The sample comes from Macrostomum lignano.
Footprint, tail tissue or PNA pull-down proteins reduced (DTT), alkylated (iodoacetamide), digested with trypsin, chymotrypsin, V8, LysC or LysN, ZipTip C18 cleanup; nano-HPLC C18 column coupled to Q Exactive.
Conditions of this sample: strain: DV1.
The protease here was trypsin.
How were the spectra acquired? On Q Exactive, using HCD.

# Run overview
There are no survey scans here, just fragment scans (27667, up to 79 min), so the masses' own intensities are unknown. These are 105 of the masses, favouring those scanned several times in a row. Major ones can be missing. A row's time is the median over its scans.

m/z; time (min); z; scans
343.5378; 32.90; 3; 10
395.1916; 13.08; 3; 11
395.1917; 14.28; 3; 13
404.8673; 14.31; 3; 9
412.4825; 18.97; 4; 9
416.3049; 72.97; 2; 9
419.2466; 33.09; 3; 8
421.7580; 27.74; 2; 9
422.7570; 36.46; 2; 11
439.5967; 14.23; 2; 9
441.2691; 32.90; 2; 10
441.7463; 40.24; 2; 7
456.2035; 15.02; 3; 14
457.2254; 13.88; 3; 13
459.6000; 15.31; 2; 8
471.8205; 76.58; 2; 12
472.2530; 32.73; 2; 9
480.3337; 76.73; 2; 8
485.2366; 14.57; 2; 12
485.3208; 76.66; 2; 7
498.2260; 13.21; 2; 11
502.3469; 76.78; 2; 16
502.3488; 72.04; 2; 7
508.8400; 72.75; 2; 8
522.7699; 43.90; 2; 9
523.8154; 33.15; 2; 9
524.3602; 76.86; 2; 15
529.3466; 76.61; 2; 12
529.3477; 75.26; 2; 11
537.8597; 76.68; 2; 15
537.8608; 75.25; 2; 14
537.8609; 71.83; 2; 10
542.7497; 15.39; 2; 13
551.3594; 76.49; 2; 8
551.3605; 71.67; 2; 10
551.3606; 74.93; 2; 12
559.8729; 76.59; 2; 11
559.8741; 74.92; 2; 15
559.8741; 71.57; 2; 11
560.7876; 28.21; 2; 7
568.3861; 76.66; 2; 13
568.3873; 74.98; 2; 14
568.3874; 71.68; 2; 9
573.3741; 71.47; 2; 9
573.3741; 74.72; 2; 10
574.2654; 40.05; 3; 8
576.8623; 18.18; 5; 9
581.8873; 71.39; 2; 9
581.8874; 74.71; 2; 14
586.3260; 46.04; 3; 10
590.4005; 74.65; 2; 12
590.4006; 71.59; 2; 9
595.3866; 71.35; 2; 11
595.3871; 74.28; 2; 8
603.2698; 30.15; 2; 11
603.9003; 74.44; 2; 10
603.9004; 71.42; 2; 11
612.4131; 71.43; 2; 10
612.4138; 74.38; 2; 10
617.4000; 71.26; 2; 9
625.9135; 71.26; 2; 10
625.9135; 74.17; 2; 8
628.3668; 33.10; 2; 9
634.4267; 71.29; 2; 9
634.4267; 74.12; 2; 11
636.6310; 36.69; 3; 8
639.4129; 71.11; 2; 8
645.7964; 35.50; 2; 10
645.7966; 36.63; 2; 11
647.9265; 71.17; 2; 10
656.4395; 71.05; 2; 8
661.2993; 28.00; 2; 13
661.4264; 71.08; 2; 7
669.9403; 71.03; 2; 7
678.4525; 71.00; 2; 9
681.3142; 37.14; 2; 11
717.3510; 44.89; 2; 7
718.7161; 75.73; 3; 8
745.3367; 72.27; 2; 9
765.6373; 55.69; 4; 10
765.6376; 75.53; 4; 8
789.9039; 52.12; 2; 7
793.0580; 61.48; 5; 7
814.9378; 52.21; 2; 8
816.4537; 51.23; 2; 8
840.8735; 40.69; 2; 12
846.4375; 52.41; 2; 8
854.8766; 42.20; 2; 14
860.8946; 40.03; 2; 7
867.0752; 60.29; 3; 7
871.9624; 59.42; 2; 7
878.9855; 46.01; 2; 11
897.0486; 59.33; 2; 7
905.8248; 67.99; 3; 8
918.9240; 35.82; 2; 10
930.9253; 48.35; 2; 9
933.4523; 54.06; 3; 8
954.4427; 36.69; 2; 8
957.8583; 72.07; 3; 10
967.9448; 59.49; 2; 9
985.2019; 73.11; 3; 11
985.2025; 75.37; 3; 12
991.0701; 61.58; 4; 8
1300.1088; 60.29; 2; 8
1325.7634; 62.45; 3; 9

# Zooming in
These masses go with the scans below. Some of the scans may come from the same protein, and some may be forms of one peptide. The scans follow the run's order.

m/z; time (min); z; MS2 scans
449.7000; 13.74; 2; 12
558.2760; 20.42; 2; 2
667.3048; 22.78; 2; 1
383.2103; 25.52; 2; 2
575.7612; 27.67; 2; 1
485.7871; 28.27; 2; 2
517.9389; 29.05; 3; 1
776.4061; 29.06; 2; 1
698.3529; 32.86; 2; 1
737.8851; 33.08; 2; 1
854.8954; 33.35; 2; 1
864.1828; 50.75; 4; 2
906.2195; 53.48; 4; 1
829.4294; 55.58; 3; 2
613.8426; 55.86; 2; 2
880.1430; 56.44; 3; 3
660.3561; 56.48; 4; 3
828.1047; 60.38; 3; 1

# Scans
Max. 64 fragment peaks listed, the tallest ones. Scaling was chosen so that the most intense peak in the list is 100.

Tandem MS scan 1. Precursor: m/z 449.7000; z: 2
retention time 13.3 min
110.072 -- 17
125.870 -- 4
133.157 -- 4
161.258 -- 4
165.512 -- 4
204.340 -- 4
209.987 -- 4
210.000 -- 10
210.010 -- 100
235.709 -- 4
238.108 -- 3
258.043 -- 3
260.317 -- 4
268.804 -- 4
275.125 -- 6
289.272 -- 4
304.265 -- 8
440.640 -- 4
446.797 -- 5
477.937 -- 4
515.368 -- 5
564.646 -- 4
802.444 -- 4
Interpreted peaks: none
Putative peptide: unassigned

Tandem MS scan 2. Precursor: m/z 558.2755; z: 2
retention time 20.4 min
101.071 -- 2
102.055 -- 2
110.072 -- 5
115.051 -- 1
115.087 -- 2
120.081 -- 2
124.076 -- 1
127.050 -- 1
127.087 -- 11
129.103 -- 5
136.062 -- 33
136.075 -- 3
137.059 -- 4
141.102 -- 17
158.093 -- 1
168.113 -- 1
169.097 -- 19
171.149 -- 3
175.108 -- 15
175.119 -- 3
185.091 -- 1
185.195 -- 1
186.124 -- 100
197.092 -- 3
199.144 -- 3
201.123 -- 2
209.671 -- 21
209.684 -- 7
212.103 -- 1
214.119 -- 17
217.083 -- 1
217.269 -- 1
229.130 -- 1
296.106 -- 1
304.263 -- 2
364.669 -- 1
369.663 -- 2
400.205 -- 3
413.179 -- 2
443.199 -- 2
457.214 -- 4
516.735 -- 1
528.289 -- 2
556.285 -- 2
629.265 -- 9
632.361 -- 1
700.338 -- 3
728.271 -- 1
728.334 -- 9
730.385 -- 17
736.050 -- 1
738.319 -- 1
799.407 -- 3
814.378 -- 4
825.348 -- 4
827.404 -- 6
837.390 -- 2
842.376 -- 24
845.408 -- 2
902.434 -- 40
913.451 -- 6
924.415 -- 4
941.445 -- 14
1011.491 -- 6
Interpreted peaks: [(175.108, "y2 +VG"), (730.385, "y7"), (845.408, "y8 +D"), (902.434, "y9 +G"), (214.119, "b2 +NV"), (842.376, "b8"), (941.445, "b9 +V"), (827.404, "y8-H2O"), (197.092, "b2-NH3"), (825.348, "b8-NH3"), (413.179, "b8-NH3^2"), (924.415, "b9-NH3"), (186.124, "a2"), (814.378, "a8"), (913.451, "a9"), (171.149, "internal VV-CO"), (199.144, "internal VV"), (443.199, "internal GDNR"), (457.214, "internal NRGE"), (102.055, "E immonium")]
Putative peptide: NVGDNRGEVVG
Estimated probability: 0.99
Alternative assignments: n/a
Protein: Acyl-coenzyme A oxidase (A0A1I8JCL7)

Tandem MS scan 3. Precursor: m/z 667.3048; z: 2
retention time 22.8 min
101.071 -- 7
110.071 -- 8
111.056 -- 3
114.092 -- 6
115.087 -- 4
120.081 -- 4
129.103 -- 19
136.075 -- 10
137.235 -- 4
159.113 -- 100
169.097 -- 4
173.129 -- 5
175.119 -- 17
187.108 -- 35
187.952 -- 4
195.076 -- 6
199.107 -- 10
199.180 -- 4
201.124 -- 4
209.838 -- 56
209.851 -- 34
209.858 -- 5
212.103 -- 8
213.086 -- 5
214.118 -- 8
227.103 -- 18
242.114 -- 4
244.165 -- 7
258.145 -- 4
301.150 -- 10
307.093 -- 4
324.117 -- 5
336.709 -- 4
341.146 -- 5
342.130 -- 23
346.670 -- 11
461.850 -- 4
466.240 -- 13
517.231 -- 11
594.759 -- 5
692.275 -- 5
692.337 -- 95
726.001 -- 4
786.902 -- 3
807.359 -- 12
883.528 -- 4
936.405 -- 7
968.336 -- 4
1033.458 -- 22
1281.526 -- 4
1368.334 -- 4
Interpreted peaks: [(175.119, "y1 +R"), (466.240, "y3 +YQ"), (692.337, "y5 +PE"), (346.670, "y5^2"), (807.359, "y6 +D"), (936.405, "y7 +E"), (1033.458, "y8 +P"), (517.231, "y8^2"), (187.108, "b2 +SV"), (301.150, "b3 +N"), (169.097, "b2-H2O"), (159.113, "a2"), (199.107, "internal PE-CO"), (212.103, "internal NP"), (213.086, "internal DP"), (214.118, "internal VN"), (227.103, "internal PE"), (324.117, "internal PED-H2O"), (341.146, "internal NPE"), (342.130, "internal PED"), (101.071, "Q immonium"), (136.075, "Y immonium")]
Putative peptide: SVNPEDPEYQR
Estimated probability: 0.99
Alternative assignments: n/a
Protein: Uncharacterized protein (BOX15_Mlig022882g3, A0A267H8C2)

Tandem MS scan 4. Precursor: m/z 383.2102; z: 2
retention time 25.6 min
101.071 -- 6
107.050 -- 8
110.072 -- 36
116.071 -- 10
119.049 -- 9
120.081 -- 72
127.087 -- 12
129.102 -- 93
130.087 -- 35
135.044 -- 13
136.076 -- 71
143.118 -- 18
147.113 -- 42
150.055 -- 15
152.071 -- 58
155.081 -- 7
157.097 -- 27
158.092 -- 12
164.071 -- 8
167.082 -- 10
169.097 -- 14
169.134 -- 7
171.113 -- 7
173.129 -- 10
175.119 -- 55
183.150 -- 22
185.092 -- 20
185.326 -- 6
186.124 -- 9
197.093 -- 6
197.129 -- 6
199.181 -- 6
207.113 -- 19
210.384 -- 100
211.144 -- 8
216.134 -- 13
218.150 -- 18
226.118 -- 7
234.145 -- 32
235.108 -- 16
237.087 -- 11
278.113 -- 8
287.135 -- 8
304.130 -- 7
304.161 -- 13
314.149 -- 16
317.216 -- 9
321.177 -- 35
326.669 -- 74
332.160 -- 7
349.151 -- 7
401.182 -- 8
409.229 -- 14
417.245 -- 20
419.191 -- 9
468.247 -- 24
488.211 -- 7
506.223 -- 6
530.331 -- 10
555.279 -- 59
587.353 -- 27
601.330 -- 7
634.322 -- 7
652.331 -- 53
Interpreted peaks: [(147.113, "y1 +K"), (234.145, "y2 +S"), (321.177, "y3 +S"), (468.247, "y4 +F"), (555.279, "y5 +S"), (652.331, "y6 +P"), (326.669, "y6^2"), (211.144, "b2 +IP"), (129.102, "y1-H2O"), (130.087, "y1-NH3"), (216.134, "y2-H2O"), (634.322, "y6-H2O"), (183.150, "a2"), (314.149, "internal PSF-H2O"), (332.160, "internal PSF"), (419.191, "internal PSFS"), (506.223, "internal PSFSS"), (120.081, "F immonium")]
Putative peptide: IPSFSSK
Estimated probability: 0.98
Alternative assignments: n/a
Protein: Uncharacterized protein (BOX15_Mlig022882g3, A0A267H8C2)

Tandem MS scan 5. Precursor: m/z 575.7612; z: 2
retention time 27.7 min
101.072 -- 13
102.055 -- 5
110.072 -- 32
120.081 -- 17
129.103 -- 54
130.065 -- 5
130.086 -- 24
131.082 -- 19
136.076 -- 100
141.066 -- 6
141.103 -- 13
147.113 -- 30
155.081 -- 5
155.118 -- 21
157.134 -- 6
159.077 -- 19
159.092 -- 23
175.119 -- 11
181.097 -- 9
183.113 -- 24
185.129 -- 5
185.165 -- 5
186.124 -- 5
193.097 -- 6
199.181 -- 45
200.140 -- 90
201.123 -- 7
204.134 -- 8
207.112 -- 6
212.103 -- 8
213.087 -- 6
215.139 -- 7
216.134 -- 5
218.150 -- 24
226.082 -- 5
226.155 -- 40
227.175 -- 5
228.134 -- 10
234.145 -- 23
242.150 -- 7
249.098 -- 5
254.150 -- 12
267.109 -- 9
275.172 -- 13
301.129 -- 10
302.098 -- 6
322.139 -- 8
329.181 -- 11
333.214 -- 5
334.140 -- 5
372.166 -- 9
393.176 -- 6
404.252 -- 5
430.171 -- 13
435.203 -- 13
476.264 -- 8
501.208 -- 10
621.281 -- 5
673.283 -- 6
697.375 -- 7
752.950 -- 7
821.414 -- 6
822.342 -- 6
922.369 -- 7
Interpreted peaks: [(329.181, "y3 +PNV"), (159.077, "b2 +TG"), (322.139, "b3 +Y"), (393.176, "b4 +A"), (822.342, "b7 +YHE"), (141.066, "b2-H2O"), (131.082, "a2"), (372.166, "internal AYH"), (430.171, "internal YHE"), (501.208, "internal AYHE"), (102.055, "E immonium"), (110.072, "H immonium"), (136.076, "Y immonium")]
Putative peptide: TGYAYHEPNV
Estimated probability: 0.45
Alternative assignments: n/a
Protein: Uncharacterized protein (BOX15_Mlig022882g3, A0A267H8C2), if the peptide is right

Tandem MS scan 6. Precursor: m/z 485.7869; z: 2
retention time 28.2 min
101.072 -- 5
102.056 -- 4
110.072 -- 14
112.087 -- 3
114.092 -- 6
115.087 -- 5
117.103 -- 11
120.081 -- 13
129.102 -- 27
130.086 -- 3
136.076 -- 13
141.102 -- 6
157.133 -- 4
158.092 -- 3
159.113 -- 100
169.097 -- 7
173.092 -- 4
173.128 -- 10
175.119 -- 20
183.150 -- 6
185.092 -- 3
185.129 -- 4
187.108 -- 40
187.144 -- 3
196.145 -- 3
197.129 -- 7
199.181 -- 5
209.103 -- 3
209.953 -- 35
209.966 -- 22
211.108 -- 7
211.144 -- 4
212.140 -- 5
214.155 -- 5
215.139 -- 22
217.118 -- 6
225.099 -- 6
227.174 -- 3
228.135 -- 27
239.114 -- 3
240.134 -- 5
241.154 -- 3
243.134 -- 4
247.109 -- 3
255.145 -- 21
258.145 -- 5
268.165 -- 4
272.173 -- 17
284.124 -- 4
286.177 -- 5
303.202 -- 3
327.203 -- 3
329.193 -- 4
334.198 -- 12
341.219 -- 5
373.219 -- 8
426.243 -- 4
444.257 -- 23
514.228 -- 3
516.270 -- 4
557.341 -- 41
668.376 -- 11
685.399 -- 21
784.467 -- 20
Interpreted peaks: [(175.119, "y1 +R"), (272.173, "y2 +P"), (373.219, "y3 +T"), (444.257, "y4 +A"), (557.341, "y5 +L"), (685.399, "y6 +Q"), (784.467, "y7 +V"), (187.108, "b2 +SV"), (286.177, "b3 +V"), (158.092, "y1-NH3"), (255.145, "y2-NH3"), (426.243, "y4-H2O"), (668.376, "y6-NH3"), (334.198, "y6-H2O^2"), (169.097, "b2-H2O"), (268.165, "b3-H2O"), (159.113, "a2"), (157.133, "internal LA-CO"), (173.092, "internal AT"), (185.129, "internal LA"), (228.135, "internal VQ"), (327.203, "internal VVQ"), (341.219, "internal VQL"), (101.072, "Q immonium"), (112.087, "R-NH3 immonium")]
Putative peptide: SVVQLATPR
Estimated probability: 0.99
Alternative assignments: n/a
Protein: Uncharacterized protein (BOX15_Mlig022882g3, A0A267H8C2)

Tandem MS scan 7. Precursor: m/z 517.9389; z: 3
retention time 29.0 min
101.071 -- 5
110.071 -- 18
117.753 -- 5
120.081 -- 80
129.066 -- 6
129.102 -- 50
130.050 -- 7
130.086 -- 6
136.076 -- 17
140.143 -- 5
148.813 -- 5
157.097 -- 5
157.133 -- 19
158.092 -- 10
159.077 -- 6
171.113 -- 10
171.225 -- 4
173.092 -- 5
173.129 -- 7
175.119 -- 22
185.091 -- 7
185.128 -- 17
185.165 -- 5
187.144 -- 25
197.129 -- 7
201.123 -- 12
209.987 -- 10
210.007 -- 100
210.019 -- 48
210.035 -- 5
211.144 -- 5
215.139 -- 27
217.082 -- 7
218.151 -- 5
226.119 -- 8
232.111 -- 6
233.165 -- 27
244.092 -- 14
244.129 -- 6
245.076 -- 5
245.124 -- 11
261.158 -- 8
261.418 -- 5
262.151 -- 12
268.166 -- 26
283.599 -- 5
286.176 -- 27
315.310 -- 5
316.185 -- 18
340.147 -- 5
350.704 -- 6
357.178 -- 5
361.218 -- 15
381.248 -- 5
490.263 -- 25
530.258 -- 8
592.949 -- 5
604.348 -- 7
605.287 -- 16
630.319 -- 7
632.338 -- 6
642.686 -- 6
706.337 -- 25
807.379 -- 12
Interpreted peaks: [(175.119, "y1 +R"), (262.151, "y2 +S"), (361.218, "y3 +V"), (490.263, "y4 +E"), (605.287, "y5 +D"), (706.337, "y6 +T"), (807.379, "y7 +T"), (261.158, "b2 +LF"), (632.338, "b5 +KDQ"), (158.092, "y1-NH3"), (245.124, "y2-NH3"), (244.129, "b4-NH3^2"), (233.165, "a2"), (604.348, "a5"), (316.185, "internal LTT"), (357.178, "internal DQL"), (101.071, "Q immonium"), (120.081, "F immonium")]
Putative peptide: LFKDQLTTDEVSR
Estimated probability: 0.99
Alternative assignments: n/a
Protein: Uncharacterized protein (BOX15_Mlig022882g3, A0A267H8C2)

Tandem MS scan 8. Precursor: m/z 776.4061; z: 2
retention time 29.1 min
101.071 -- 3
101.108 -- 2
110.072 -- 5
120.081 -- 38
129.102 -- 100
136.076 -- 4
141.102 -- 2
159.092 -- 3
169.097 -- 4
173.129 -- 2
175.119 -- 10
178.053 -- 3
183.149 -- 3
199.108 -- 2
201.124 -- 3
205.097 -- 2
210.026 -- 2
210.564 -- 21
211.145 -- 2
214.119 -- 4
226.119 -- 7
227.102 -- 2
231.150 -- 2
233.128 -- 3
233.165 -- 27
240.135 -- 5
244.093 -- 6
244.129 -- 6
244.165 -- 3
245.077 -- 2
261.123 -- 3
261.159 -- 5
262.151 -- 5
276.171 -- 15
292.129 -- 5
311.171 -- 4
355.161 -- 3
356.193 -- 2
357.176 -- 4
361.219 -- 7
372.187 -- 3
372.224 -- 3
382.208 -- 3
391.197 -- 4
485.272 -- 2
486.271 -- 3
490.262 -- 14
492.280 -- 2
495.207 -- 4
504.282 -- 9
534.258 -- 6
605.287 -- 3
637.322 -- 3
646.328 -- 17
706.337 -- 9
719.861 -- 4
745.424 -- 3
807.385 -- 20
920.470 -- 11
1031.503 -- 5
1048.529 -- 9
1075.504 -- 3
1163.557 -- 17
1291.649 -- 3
The same neutral mass as scan 7, in a different charge state and at about the same time. The peaks in common include scan 7's b2, y1, y2, y3, y4, y5, y6 and y7.
Interpreted peaks: [(175.119, "y1 +R"), (262.151, "y2 +S"), (361.219, "y3 +V"), (490.262, "y4 +E"), (605.287, "y5 +D"), (706.337, "y6 +T"), (807.385, "y7 +T"), (920.470, "y8 +L"), (1048.529, "y9 +Q"), (1163.557, "y10 +D"), (1291.649, "y11 +K"), (646.328, "y11^2"), (719.861, "y12^2 +F"), (261.159, "b2 +LF"), (504.282, "b4 +KD"), (745.424, "b6 +QL"), (1031.503, "y9-NH3"), (486.271, "b4-H2O"), (637.322, "b11-NH3^2"), (233.165, "a2"), (244.093, "internal DQ"), (244.129, "internal KD"), (245.077, "internal DE"), (276.171, "internal FK"), (357.176, "internal DQL"), (372.187, "internal KDQ"), (391.197, "internal FKD"), (485.272, "internal KDQL"), (101.071, "Q immonium"), (101.108, "K immonium"), (120.081, "F immonium")]
Putative peptide: LFKDQLTTDEVSR
Estimated probability: 0.99
Alternative assignments: n/a
Protein: Uncharacterized protein (BOX15_Mlig022882g3, A0A267H8C2)

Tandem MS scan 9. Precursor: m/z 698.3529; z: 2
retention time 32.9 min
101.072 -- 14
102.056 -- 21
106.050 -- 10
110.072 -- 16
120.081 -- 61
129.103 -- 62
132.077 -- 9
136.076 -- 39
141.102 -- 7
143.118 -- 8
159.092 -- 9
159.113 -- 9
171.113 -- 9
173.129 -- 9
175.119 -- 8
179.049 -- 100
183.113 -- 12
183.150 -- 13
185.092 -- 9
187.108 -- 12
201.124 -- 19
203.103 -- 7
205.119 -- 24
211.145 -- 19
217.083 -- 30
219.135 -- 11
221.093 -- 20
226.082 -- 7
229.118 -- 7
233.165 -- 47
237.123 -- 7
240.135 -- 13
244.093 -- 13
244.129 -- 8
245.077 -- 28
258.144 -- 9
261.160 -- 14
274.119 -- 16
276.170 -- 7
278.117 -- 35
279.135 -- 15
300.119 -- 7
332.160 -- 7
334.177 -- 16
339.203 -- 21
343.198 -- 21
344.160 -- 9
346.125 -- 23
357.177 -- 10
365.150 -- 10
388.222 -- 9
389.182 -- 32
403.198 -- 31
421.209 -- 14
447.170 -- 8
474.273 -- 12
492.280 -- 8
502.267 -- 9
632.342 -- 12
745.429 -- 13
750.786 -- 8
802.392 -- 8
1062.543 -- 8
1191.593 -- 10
Relative to scan 7, this peptide measures about 156.10 Da lighter. Shared peaks include that scan's b2 and b5. Moved by the same mass: scan 7's y2 to 106.050 (y1 here), y3 to 205.119 (y2 here).
Interpreted peaks: [(106.050, "y1 +S"), (205.119, "y2 +V"), (261.160, "b2 +LF"), (632.342, "b5 +KDQ"), (745.429, "b6 +L"), (1062.543, "b9 +TTD"), (1191.593, "b10 +E"), (187.108, "y2-H2O"), (233.165, "a2"), (101.072, "Q immonium"), (102.056, "E immonium"), (120.081, "F immonium")]
Putative peptide: LFKDQLTTDEVS
Estimated probability: 0.85
Alternative assignments: n/a
Protein: Uncharacterized protein (BOX15_Mlig022882g3, A0A267H8C2)

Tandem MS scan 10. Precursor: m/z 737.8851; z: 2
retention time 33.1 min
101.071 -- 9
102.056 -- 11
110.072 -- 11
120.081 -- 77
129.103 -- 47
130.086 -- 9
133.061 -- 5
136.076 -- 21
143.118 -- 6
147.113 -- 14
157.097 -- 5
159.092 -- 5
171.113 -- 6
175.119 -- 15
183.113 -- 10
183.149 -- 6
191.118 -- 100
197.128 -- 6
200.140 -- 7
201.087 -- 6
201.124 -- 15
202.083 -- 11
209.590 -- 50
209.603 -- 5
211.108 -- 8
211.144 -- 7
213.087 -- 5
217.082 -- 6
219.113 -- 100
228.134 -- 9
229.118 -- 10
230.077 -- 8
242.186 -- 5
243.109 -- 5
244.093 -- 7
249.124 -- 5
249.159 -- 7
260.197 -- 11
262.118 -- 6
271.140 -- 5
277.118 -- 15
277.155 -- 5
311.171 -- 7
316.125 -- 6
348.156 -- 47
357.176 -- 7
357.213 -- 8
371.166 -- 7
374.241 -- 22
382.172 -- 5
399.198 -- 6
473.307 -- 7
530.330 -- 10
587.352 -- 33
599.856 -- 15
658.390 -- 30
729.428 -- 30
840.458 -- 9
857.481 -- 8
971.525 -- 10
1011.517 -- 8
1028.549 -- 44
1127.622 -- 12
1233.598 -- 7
Interpreted peaks: [(147.113, "y1 +K"), (260.197, "y2 +L"), (374.241, "y3 +N"), (473.307, "y4 +V"), (530.330, "y5 +G"), (587.352, "y6 +G"), (658.390, "y7 +A"), (729.428, "y8 +A"), (857.481, "y9 +Q"), (971.525, "y10 +N"), (1028.549, "y11 +G"), (1127.622, "y12 +V"), (219.113, "b2 +AF"), (348.156, "b3 +E"), (129.103, "y1-H2O"), (130.086, "y1-NH3"), (242.186, "y2-H2O"), (357.213, "y3-NH3"), (840.458, "y9-NH3"), (1011.517, "y11-NH3"), (191.118, "a2"), (157.097, "internal VG"), (200.140, "internal NL-CO"), (201.124, "internal EV-CO"), (211.108, "internal EV-H2O"), (228.134, "internal NL"), (229.118, "internal EV"), (243.109, "internal NQ"), (249.124, "internal FE-CO"), (271.140, "internal VGN"), (277.118, "internal FE"), (371.166, "internal GNQA"), (399.198, "internal VGNQ"), (101.071, "Q immonium"), (102.056, "E immonium"), (120.081, "F immonium")]
Putative peptide: AFEVGNQAAGGVNLK
Estimated probability: 0.99
Alternative assignments: n/a
Protein: Uncharacterized protein (BOX15_Mlig022882g3, A0A267H8C2)

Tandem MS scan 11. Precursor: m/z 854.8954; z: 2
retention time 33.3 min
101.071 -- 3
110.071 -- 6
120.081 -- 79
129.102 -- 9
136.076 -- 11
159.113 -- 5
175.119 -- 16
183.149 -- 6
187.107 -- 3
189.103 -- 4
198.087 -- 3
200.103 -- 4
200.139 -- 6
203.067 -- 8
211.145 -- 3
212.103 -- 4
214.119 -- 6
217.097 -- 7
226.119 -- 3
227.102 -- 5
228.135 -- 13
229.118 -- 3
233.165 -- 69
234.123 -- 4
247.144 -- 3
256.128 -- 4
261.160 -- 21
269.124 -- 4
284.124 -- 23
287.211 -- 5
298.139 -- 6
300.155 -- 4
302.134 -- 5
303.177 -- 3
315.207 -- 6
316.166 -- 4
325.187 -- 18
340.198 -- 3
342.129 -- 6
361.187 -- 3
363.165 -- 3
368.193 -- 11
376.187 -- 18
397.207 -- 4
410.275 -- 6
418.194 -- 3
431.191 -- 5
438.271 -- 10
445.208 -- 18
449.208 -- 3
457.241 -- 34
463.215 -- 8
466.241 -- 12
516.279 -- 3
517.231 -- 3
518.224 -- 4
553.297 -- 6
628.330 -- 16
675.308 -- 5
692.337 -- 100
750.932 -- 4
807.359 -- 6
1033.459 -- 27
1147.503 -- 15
Relative to scan 3, the neutral mass is about 375.18 Da heavier. Shared peaks include that scan's y1, y3, y5, y6, y8 and y8^2.
Interpreted peaks: [(175.119, "y1 +R"), (303.177, "y2 +Q"), (466.241, "y3 +Y"), (692.337, "y5 +PE"), (807.359, "y6 +D"), (1033.459, "y8 +PE"), (517.231, "y8^2"), (1147.503, "y9 +N"), (261.160, "b2 +FI"), (376.187, "b3 +D"), (463.215, "b4 +S"), (675.308, "y5-NH3"), (445.208, "b4-H2O"), (233.165, "a2"), (159.113, "internal SV-CO"), (187.107, "internal SV"), (203.067, "internal DS"), (212.103, "internal NP"), (214.119, "internal VN"), (227.102, "internal PE"), (229.118, "internal ID"), (284.124, "internal DSV-H2O"), (302.134, "internal DSV"), (342.129, "internal PED"), (518.224, "internal PEYQ"), (101.071, "Q immonium"), (120.081, "F immonium"), (136.076, "Y immonium")]
Putative peptide: FIDSVNPEDPEYQR
Estimated probability: 0.99
Alternative assignments: n/a
Protein: Uncharacterized protein (BOX15_Mlig022882g3, A0A267H8C2)

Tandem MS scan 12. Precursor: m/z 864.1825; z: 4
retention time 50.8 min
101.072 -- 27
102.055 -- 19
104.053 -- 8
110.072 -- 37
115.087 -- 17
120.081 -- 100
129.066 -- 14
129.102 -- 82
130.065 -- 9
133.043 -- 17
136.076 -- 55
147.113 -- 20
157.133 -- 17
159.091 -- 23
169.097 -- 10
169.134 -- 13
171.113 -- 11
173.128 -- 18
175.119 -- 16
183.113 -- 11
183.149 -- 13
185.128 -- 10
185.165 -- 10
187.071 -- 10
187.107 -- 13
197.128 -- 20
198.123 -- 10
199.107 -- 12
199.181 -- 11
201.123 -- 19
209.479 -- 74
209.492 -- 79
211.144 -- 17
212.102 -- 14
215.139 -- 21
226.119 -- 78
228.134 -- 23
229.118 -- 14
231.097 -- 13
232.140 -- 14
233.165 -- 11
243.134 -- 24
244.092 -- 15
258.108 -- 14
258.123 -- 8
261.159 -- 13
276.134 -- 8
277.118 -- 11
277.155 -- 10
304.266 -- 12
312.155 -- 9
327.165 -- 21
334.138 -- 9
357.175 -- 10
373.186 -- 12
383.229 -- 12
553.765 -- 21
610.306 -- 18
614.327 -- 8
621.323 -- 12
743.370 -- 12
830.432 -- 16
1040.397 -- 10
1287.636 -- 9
Interpreted peaks: none
Putative peptide: not identified

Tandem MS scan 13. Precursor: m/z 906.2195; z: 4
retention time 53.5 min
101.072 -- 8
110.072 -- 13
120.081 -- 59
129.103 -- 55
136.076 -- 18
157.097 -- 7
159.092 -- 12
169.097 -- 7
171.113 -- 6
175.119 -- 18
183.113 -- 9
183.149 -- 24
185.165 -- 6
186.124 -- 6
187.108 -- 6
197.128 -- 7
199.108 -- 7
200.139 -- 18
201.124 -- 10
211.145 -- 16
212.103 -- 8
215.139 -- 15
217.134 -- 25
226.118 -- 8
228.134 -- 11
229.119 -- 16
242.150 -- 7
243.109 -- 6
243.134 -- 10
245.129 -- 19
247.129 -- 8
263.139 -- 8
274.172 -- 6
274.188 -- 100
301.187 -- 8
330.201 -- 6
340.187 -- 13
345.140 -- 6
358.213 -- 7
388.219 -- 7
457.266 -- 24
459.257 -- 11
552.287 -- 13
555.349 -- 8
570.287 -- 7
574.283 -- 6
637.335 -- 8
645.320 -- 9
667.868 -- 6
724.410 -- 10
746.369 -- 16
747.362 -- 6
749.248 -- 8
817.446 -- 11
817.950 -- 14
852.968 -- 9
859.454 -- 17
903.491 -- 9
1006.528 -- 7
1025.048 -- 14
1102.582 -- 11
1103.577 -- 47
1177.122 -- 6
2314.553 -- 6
Interpreted peaks: [(175.119, "y1 +R"), (274.188, "y2 +V"), (667.868, "y13^2"), (724.410, "y14^2 +L"), (817.446, "y15^2 +W"), (852.968, "y16^2 +A"), (903.491, "y17^2 +T"), (1102.582, "y21^2"), (157.097, "b2 +VG"), (570.287, "b6"), (129.103, "a2"), (101.072, "Q immonium"), (110.072, "H immonium"), (120.081, "F immonium"), (159.092, "W immonium"), (817.950, "y15^2 13C")]
Putative peptide: VGLNGEVANSGSSVFGVNQTAWLAAAAIHSARPDVR
Estimated probability: 0.90
Alternative assignments: n/a
Protein: Uncharacterized protein (BOX15_Mlig022882g3, A0A267H8C2)

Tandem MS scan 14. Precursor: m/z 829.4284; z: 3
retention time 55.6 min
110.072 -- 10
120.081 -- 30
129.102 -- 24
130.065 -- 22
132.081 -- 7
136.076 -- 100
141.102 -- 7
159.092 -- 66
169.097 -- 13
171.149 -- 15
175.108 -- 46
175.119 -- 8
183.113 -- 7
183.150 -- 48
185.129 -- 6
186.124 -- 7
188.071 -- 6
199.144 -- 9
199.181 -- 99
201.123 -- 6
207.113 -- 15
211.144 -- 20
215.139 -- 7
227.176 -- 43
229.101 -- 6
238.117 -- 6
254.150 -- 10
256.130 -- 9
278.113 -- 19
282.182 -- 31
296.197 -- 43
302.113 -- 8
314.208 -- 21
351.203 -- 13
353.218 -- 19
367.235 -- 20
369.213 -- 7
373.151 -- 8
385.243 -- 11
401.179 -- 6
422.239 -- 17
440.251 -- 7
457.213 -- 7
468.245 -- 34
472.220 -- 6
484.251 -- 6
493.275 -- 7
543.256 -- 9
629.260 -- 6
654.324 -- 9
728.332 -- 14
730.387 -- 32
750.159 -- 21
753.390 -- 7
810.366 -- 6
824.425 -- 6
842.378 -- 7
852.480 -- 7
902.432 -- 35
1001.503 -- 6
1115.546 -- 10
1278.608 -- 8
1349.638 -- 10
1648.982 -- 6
Compared with scan 2, this peptide measures about 1370.73 Da heavier. The peaks in common include that scan's y2, y7 and y9.
Interpreted peaks: [(175.108, "y2 +VG"), (730.387, "y7"), (902.432, "y9 +GD"), (1001.503, "y10 +V"), (1115.546, "y11 +N"), (1278.608, "y12 +Y"), (1349.638, "y13 +A"), (227.176, "b2 +LL"), (314.208, "b3 +S"), (385.243, "b4 +A"), (852.480, "b9"), (296.197, "b3-H2O"), (367.235, "b4-H2O"), (199.181, "a2"), (141.102, "internal AP-CO"), (169.097, "internal AP"), (171.149, "internal VV-CO"), (183.113, "internal LS-H2O"), (183.150, "internal PI-CO"), (185.129, "internal IA"), (199.144, "internal VV"), (201.123, "internal LS"), (211.144, "internal PI"), (238.117, "internal SAP-H2O"), (256.130, "internal SAP"), (278.113, "internal YN"), (282.182, "internal API"), (302.113, "internal DW"), (353.218, "internal APIA"), (369.213, "internal LSAP"), (373.151, "internal ADW"), (457.213, "internal NRGE"), (468.245, "internal PIAAD"), (472.220, "internal ADWV"), (654.324, "internal PIAADW"), (136.076, "Y immonium"), (159.092, "W immonium")]
Putative peptide: LLSAPIAADWVAYNVGDNRGEVVG
Estimated probability: 0.90
Alternative assignments: n/a
Protein: Acyl-coenzyme A oxidase (A0A1I8JCL7)

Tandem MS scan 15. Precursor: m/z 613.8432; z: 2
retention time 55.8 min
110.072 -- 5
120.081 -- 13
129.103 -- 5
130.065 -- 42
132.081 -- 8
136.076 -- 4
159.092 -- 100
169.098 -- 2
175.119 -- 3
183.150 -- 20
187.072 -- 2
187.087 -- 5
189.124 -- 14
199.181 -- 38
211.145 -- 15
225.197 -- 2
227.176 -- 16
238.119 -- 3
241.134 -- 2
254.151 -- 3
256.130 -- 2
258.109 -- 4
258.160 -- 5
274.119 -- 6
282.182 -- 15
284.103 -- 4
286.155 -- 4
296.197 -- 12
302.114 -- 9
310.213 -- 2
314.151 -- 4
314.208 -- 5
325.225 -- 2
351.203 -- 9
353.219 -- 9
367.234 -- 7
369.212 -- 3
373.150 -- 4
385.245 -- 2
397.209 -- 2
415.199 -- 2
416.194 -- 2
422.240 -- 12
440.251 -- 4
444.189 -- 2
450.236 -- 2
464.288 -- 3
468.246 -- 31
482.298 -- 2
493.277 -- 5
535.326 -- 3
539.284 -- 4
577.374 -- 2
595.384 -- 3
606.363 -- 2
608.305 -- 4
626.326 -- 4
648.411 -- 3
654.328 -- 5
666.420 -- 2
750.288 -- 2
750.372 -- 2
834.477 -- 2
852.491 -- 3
Relative to scan 14, the neutral mass is about 1259.59 Da lighter. The peaks in common include scan 14's b2, b3, b4 and b9.
Interpreted peaks: [(189.124, "y2 +VA"), (227.176, "b2 +LL"), (314.208, "b3 +S"), (385.245, "b4 +A"), (482.298, "b5 +P"), (595.384, "b6 +I"), (666.420, "b7 +A"), (852.491, "b9 +AD"), (296.197, "b3-H2O"), (367.234, "b4-H2O"), (464.288, "b5-H2O"), (577.374, "b6-H2O"), (648.411, "b7-H2O"), (834.477, "b9-H2O"), (199.181, "a2"), (169.098, "internal AP"), (183.150, "internal PI-CO"), (187.072, "internal AD"), (211.145, "internal PI"), (238.119, "internal SAP-H2O"), (256.130, "internal SAP"), (258.109, "internal AAD"), (258.160, "internal WV-CO"), (274.119, "internal DW-CO"), (282.182, "internal API"), (286.155, "internal WV"), (302.114, "internal DW"), (353.219, "internal APIA"), (369.212, "internal LSAP"), (373.150, "internal ADW"), (444.189, "internal AADW"), (468.246, "internal PIAAD"), (654.328, "internal PIAADW"), (159.092, "W immonium")]
Putative peptide: LLSAPIAADWVA
Estimated probability: 0.99
Alternative assignments: n/a
Protein: Acyl-coenzyme A oxidase (A0A1I8JCL7)

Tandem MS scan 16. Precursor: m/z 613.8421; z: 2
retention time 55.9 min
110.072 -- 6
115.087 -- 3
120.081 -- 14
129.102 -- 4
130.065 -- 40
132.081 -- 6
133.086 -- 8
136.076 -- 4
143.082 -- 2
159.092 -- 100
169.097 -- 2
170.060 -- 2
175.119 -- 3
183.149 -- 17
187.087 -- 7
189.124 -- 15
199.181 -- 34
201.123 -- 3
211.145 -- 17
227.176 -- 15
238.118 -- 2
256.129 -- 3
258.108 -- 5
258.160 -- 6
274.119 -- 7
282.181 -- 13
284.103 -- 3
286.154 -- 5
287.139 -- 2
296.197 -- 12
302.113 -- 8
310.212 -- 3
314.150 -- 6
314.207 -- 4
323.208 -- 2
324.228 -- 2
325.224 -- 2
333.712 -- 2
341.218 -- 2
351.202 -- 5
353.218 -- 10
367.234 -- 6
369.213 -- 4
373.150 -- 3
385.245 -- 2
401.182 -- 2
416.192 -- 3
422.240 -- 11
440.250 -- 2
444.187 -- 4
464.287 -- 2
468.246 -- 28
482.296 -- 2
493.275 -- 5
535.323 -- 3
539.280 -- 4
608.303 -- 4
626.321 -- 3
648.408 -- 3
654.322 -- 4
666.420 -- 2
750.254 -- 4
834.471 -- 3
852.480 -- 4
The same precursor as scan 15 and at about the same time. The peaks in common include that scan's b2, b3, b4, b5, b7, b9 and y2.
Interpreted peaks: [(189.124, "y2 +VA"), (227.176, "b2 +LL"), (314.207, "b3 +S"), (385.245, "b4 +A"), (482.296, "b5 +P"), (666.420, "b7 +IA"), (852.480, "b9 +AD"), (296.197, "b3-H2O"), (367.234, "b4-H2O"), (464.287, "b5-H2O"), (648.408, "b7-H2O"), (834.471, "b9-H2O"), (199.181, "a2"), (115.087, "internal AA-CO"), (143.082, "internal AA"), (169.097, "internal AP"), (183.149, "internal PI-CO"), (201.123, "internal LS"), (211.145, "internal PI"), (238.118, "internal SAP-H2O"), (256.129, "internal SAP"), (258.108, "internal AAD"), (258.160, "internal WV-CO"), (274.119, "internal DW-CO"), (282.181, "internal API"), (286.154, "internal WV"), (302.113, "internal DW"), (353.218, "internal APIA"), (369.213, "internal LSAP"), (373.150, "internal ADW"), (401.182, "internal DWV"), (444.187, "internal AADW"), (468.246, "internal PIAAD"), (654.322, "internal PIAADW"), (159.092, "W immonium")]
Putative peptide: LLSAPIAADWVA
Estimated probability: 0.99
Alternative assignments: n/a
Protein: Acyl-coenzyme A oxidase (A0A1I8JCL7)

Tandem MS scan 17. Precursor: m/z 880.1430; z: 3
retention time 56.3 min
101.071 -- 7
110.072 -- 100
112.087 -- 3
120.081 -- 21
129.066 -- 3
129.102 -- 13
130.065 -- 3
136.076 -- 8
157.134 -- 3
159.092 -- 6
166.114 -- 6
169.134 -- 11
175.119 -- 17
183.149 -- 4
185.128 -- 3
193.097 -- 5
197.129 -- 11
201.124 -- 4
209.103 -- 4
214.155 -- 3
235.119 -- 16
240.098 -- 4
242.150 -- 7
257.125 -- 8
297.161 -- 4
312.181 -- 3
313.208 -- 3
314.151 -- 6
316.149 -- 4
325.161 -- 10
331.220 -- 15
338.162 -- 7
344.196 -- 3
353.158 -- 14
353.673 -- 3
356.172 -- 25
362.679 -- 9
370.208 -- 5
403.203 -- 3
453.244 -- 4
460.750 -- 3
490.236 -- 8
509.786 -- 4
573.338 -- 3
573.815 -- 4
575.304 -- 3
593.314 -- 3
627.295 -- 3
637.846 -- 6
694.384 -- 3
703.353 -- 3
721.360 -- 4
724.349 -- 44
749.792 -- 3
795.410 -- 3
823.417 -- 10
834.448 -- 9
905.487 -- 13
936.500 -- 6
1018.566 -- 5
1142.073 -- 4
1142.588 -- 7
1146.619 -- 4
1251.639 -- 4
Interpreted peaks: [(175.119, "y1 +R"), (403.203, "y5"), (490.236, "y6 +S"), (627.295, "y7 +H"), (314.151, "y7^2"), (724.349, "y8 +P"), (362.679, "y8^2"), (823.417, "y9 +V"), (936.500, "y10 +L"), (1251.639, "y13 +SDL"), (353.158, "b4"), (721.360, "b8"), (834.448, "b9 +I"), (905.487, "b10 +A"), (453.244, "b10^2"), (1018.566, "b11 +L"), (509.786, "b11^2"), (1146.619, "b12 +Q"), (573.815, "b12^2"), (637.846, "b13^2 +Q"), (694.384, "b14^2 +I"), (795.410, "b16^2 +SD"), (353.673, "y8-H2O^2"), (703.353, "b8-H2O"), (325.161, "a4"), (129.066, "internal GA"), (157.134, "internal IA-CO"), (169.134, "internal VP-CO"), (185.128, "internal IA"), (197.129, "internal VP"), (201.124, "internal SL"), (209.103, "internal AH"), (214.155, "internal LQ-CO"), (235.119, "internal HP"), (242.150, "internal LQ"), (257.125, "internal QQ"), (316.149, "internal ISD"), (370.208, "internal LQQ"), (101.071, "Q immonium"), (110.072, "H immonium"), (112.087, "R-NH3 immonium")]
Putative peptide: SGAHPASLIALQQISDLLVPHSGGGGR
Estimated probability: 0.99
Alternative assignments: n/a
Protein: Uncharacterized protein (BOX15_Mlig022882g3, A0A267H8C2)

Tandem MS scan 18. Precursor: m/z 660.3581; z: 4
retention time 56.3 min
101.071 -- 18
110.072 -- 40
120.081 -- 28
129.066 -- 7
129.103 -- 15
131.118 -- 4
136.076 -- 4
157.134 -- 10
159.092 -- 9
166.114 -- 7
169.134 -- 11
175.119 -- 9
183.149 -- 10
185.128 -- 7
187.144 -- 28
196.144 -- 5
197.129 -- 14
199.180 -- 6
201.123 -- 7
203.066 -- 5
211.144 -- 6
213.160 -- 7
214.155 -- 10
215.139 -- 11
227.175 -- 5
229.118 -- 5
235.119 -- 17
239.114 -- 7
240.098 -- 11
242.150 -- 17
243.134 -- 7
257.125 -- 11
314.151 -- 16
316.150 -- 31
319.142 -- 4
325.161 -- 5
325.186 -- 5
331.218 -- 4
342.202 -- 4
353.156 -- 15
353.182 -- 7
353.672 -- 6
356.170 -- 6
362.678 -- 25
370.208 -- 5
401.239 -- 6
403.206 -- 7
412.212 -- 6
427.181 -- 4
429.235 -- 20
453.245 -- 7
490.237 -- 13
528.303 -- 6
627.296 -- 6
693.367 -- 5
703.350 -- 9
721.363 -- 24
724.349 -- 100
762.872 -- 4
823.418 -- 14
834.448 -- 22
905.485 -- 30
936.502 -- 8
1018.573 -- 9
The same neutral mass as scan 17, at another charge and at about the same time. The peaks in common include scan 17's y5, y6, y7, y7^2, y8, y8^2, y9 and y10.
Interpreted peaks: [(175.119, "y1 +R"), (403.206, "y5"), (490.237, "y6 +S"), (627.296, "y7 +H"), (314.151, "y7^2"), (724.349, "y8 +P"), (362.678, "y8^2"), (823.418, "y9 +V"), (412.212, "y9^2"), (936.502, "y10 +L"), (353.156, "b4"), (721.363, "b8"), (834.448, "b9 +I"), (905.485, "b10 +A"), (453.245, "b10^2"), (1018.573, "b11 +L"), (353.672, "y8-H2O^2"), (703.350, "b8-H2O"), (325.161, "a4"), (693.367, "a8"), (129.066, "internal GA"), (157.134, "internal IA-CO"), (169.134, "internal VP-CO"), (185.128, "internal IA"), (197.129, "internal VP"), (199.180, "internal LI-CO"), (201.123, "internal SL"), (203.066, "internal SD"), (213.160, "internal LV"), (214.155, "internal LQ-CO"), (227.175, "internal LI"), (229.118, "internal DL"), (235.119, "internal HP"), (242.150, "internal LQ"), (257.125, "internal QQ"), (316.150, "internal ISD"), (342.202, "internal DLL"), (370.208, "internal LQQ"), (429.235, "internal ISDL"), (101.071, "Q immonium"), (110.072, "H immonium")]
Putative peptide: SGAHPASLIALQQISDLLVPHSGGGGR
Estimated probability: 0.90
Alternative assignments: n/a
Protein: Uncharacterized protein (BOX15_Mlig022882g3, A0A267H8C2)

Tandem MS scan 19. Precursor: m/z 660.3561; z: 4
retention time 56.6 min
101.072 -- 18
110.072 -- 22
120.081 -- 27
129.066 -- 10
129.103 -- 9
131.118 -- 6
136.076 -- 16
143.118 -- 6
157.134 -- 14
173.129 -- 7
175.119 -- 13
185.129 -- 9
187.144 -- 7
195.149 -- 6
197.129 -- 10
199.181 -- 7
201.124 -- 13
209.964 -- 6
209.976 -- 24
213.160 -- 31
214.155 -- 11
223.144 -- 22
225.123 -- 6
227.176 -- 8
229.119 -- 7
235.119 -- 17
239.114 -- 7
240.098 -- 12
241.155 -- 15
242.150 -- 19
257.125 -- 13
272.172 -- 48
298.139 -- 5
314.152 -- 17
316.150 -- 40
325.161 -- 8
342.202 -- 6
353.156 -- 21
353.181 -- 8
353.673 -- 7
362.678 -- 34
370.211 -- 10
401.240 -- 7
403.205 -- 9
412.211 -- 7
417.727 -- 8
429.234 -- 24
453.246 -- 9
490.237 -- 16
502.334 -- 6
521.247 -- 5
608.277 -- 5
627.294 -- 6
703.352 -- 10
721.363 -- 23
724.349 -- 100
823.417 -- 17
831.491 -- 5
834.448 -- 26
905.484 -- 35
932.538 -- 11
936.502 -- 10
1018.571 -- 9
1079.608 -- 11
Same precursor as scan 18 and at about the same time. The peaks in common include that scan's y6, y7, y7^2, y8, y8^2, y9, y9^2 and y10.
Interpreted peaks: [(175.119, "y1 +R"), (403.205, "y5"), (490.237, "y6 +S"), (627.294, "y7 +H"), (314.152, "y7^2"), (724.349, "y8 +P"), (362.678, "y8^2"), (823.417, "y9 +V"), (412.211, "y9^2"), (936.502, "y10 +L"), (353.156, "b4"), (521.247, "b6 +PA"), (608.277, "b7 +S"), (721.363, "b8 +L"), (834.448, "b9 +I"), (417.727, "b9^2"), (905.484, "b10 +A"), (453.246, "b10^2"), (1018.571, "b11 +L"), (353.673, "y8-H2O^2"), (703.352, "b8-H2O"), (325.161, "a4"), (129.066, "internal GA"), (157.134, "internal IA-CO"), (173.129, "internal SL-CO"), (185.129, "internal IA"), (197.129, "internal VP"), (199.181, "internal LI-CO"), (201.124, "internal SL"), (213.160, "internal LV"), (214.155, "internal LQ-CO"), (227.176, "internal LI"), (229.119, "internal DL"), (235.119, "internal HP"), (242.150, "internal LQ"), (257.125, "internal QQ"), (298.139, "internal ISD-H2O"), (316.150, "internal ISD"), (342.202, "internal DLL"), (370.211, "internal LQQ"), (429.234, "internal ISDL"), (101.072, "Q immonium"), (110.072, "H immonium")]
Putative peptide: SGAHPASLIALQQISDLLVPHSGGGGR
Estimated probability: 0.99
Alternative assignments: n/a
Protein: Uncharacterized protein (BOX15_Mlig022882g3, A0A267H8C2)

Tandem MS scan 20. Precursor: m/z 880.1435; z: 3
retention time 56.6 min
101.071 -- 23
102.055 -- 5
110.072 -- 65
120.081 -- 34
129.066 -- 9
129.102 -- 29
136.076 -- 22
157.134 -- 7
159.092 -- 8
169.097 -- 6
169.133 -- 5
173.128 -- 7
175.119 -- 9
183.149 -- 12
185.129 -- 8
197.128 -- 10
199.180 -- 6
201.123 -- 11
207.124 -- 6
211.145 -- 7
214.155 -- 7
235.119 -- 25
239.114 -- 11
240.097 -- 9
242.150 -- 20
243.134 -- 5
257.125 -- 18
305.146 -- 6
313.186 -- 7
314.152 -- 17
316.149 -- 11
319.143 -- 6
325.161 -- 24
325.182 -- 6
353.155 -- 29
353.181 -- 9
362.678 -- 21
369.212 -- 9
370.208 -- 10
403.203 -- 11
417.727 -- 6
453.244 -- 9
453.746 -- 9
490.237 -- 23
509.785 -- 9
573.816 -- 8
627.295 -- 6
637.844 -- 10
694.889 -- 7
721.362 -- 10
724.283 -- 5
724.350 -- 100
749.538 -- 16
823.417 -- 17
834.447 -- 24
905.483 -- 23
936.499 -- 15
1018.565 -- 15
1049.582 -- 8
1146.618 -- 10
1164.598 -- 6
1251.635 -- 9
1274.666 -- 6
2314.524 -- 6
The same precursor as scan 17 and at about the same time. Recurring here: scan 17's y6, y7, y7^2, y8, y8^2, y9, y10 and y13.
Interpreted peaks: [(175.119, "y1 +R"), (403.203, "y5"), (490.237, "y6 +S"), (627.295, "y7 +H"), (314.152, "y7^2"), (724.350, "y8 +P"), (362.678, "y8^2"), (823.417, "y9 +V"), (936.499, "y10 +L"), (1049.582, "y11 +L"), (1164.598, "y12 +D"), (1251.635, "y13 +S"), (353.155, "b4"), (721.362, "b8"), (834.447, "b9 +I"), (417.727, "b9^2"), (905.483, "b10 +A"), (453.244, "b10^2"), (1018.565, "b11 +L"), (509.785, "b11^2"), (1146.618, "b12 +Q"), (573.816, "b12^2"), (1274.666, "b13 +Q"), (637.844, "b13^2"), (305.146, "y7-H2O^2"), (325.161, "a4"), (129.066, "internal GA"), (157.134, "internal IA-CO"), (169.097, "internal PA"), (169.133, "internal VP-CO"), (173.128, "internal SL-CO"), (185.129, "internal IA"), (197.128, "internal VP"), (201.123, "internal SL"), (207.124, "internal HP-CO"), (214.155, "internal LQ-CO"), (235.119, "internal HP"), (242.150, "internal LQ"), (257.125, "internal QQ"), (313.186, "internal ALQ"), (316.149, "internal ISD"), (369.212, "internal PASL"), (370.208, "internal LQQ"), (101.071, "Q immonium"), (110.072, "H immonium"), (453.746, "b10^2 13C")]
Putative peptide: SGAHPASLIALQQISDLLVPHSGGGGR
Estimated probability: 0.99
Alternative assignments: n/a
Protein: Uncharacterized protein (BOX15_Mlig022882g3, A0A267H8C2)

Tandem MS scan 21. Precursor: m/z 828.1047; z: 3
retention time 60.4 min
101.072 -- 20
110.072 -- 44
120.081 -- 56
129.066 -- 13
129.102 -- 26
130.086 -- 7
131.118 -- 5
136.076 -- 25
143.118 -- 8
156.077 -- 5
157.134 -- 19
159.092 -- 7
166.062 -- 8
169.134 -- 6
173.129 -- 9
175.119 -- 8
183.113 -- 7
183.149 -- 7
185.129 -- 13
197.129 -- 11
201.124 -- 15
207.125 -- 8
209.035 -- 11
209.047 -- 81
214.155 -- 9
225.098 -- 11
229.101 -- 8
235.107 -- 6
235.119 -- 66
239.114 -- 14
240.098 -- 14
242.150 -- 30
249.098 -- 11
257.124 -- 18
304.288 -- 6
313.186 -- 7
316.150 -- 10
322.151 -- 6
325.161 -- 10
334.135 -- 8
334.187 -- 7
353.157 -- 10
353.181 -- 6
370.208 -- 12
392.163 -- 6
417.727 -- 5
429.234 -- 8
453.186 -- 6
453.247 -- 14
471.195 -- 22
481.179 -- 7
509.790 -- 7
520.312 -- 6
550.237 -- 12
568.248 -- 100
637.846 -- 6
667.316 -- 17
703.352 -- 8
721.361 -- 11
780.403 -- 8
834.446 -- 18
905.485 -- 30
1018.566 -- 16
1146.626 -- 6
Relative to scan 19, this peptide measures about 156.10 Da lighter. The peaks in common include scan 19's b4, b8, b9, b9^2, b10, b10^2 and b11. Shifted by that mass: that scan's y6 to 334.135 (y5 here), y7 to 471.195 (y6 here), y8 to 568.248 (y7 here), y9 to 667.316 (y8 here), y10 to 780.403 (y9 here).
Interpreted peaks: [(334.135, "y5"), (471.195, "y6 +H"), (568.248, "y7 +P"), (667.316, "y8 +V"), (780.403, "y9 +L"), (353.157, "b4"), (721.361, "b8"), (834.446, "b9 +I"), (417.727, "b9^2"), (905.485, "b10 +A"), (453.247, "b10^2"), (1018.566, "b11 +L"), (509.790, "b11^2"), (1146.626, "b12 +Q"), (637.846, "b13^2 +Q"), (453.186, "y6-H2O"), (550.237, "y7-H2O"), (703.352, "b8-H2O"), (325.161, "a4"), (313.186, "internal ALQ"), (316.150, "internal ISD"), (322.151, "internal PHS"), (334.187, "internal VPH"), (370.208, "internal LQQ"), (429.234, "internal ISDL"), (101.072, "Q immonium"), (110.072, "H immonium")]
Putative peptide: SGAHPASLIALQQISDLLVPHSGGGG
Estimated probability: 0.90
Alternative assignments: n/a
Protein: Uncharacterized protein (BOX15_Mlig022882g3, A0A267H8C2)

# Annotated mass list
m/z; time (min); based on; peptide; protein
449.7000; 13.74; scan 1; unknown; -
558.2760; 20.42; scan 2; NVGDNRGEVVG; Acyl-coenzyme A oxidase (A0A1I8JCL7)
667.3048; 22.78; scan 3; SVNPEDPEYQR; Uncharacterized protein (A0A267H8C2)
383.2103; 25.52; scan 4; IPSFSSK; Uncharacterized protein (A0A267H8C2)
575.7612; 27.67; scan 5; TGYAYHEPNV (only a guess); Uncharacterized protein (A0A267H8C2), if the peptide is right
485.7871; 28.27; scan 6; SVVQLATPR; Uncharacterized protein (A0A267H8C2)
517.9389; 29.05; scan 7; LFKDQLTTDEVSR; Uncharacterized protein (A0A267H8C2)
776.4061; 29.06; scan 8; LFKDQLTTDEVSR; Uncharacterized protein (A0A267H8C2)
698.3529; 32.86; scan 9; LFKDQLTTDEVS; Uncharacterized protein (A0A267H8C2)
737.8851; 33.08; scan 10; AFEVGNQAAGGVNLK; Uncharacterized protein (A0A267H8C2)
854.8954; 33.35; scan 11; FIDSVNPEDPEYQR; Uncharacterized protein (A0A267H8C2)
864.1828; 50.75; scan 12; unknown; -
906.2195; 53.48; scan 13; VGLNGEVANSGSSVFGVNQTAWLAAAAIHSARPDVR; Uncharacterized protein (A0A267H8C2)
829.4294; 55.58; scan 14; LLSAPIAADWVAYNVGDNRGEVVG; Acyl-coenzyme A oxidase (A0A1I8JCL7)
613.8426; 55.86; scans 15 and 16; LLSAPIAADWVA; Acyl-coenzyme A oxidase (A0A1I8JCL7)
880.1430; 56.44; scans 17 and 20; SGAHPASLIALQQISDLLVPHSGGGGR; Uncharacterized protein (A0A267H8C2)
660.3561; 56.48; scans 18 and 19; SGAHPASLIALQQISDLLVPHSGGGGR; Uncharacterized protein (A0A267H8C2)
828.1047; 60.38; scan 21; SGAHPASLIALQQISDLLVPHSGGGG; Uncharacterized protein (A0A267H8C2)

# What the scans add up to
- Scans 2, 14, 15 and 16: 3 peptides of Acyl-coenzyme A oxidase (A0A1I8JCL7). These scans cover residues 609-632 of its 632 residues.
- Scans 3, 4, 6, 7, 8, 9, 10, 11, 13, 17, 18, 19, 20 and 21: 10 peptides of Uncharacterized protein (BOX15_Mlig022882g3, A0A267H8C2). These scans cover residues 22-35, 79-105, 193-237, 339-353, 525-537 and 709-715 of its 726 residues. Scan 5 may belong here too.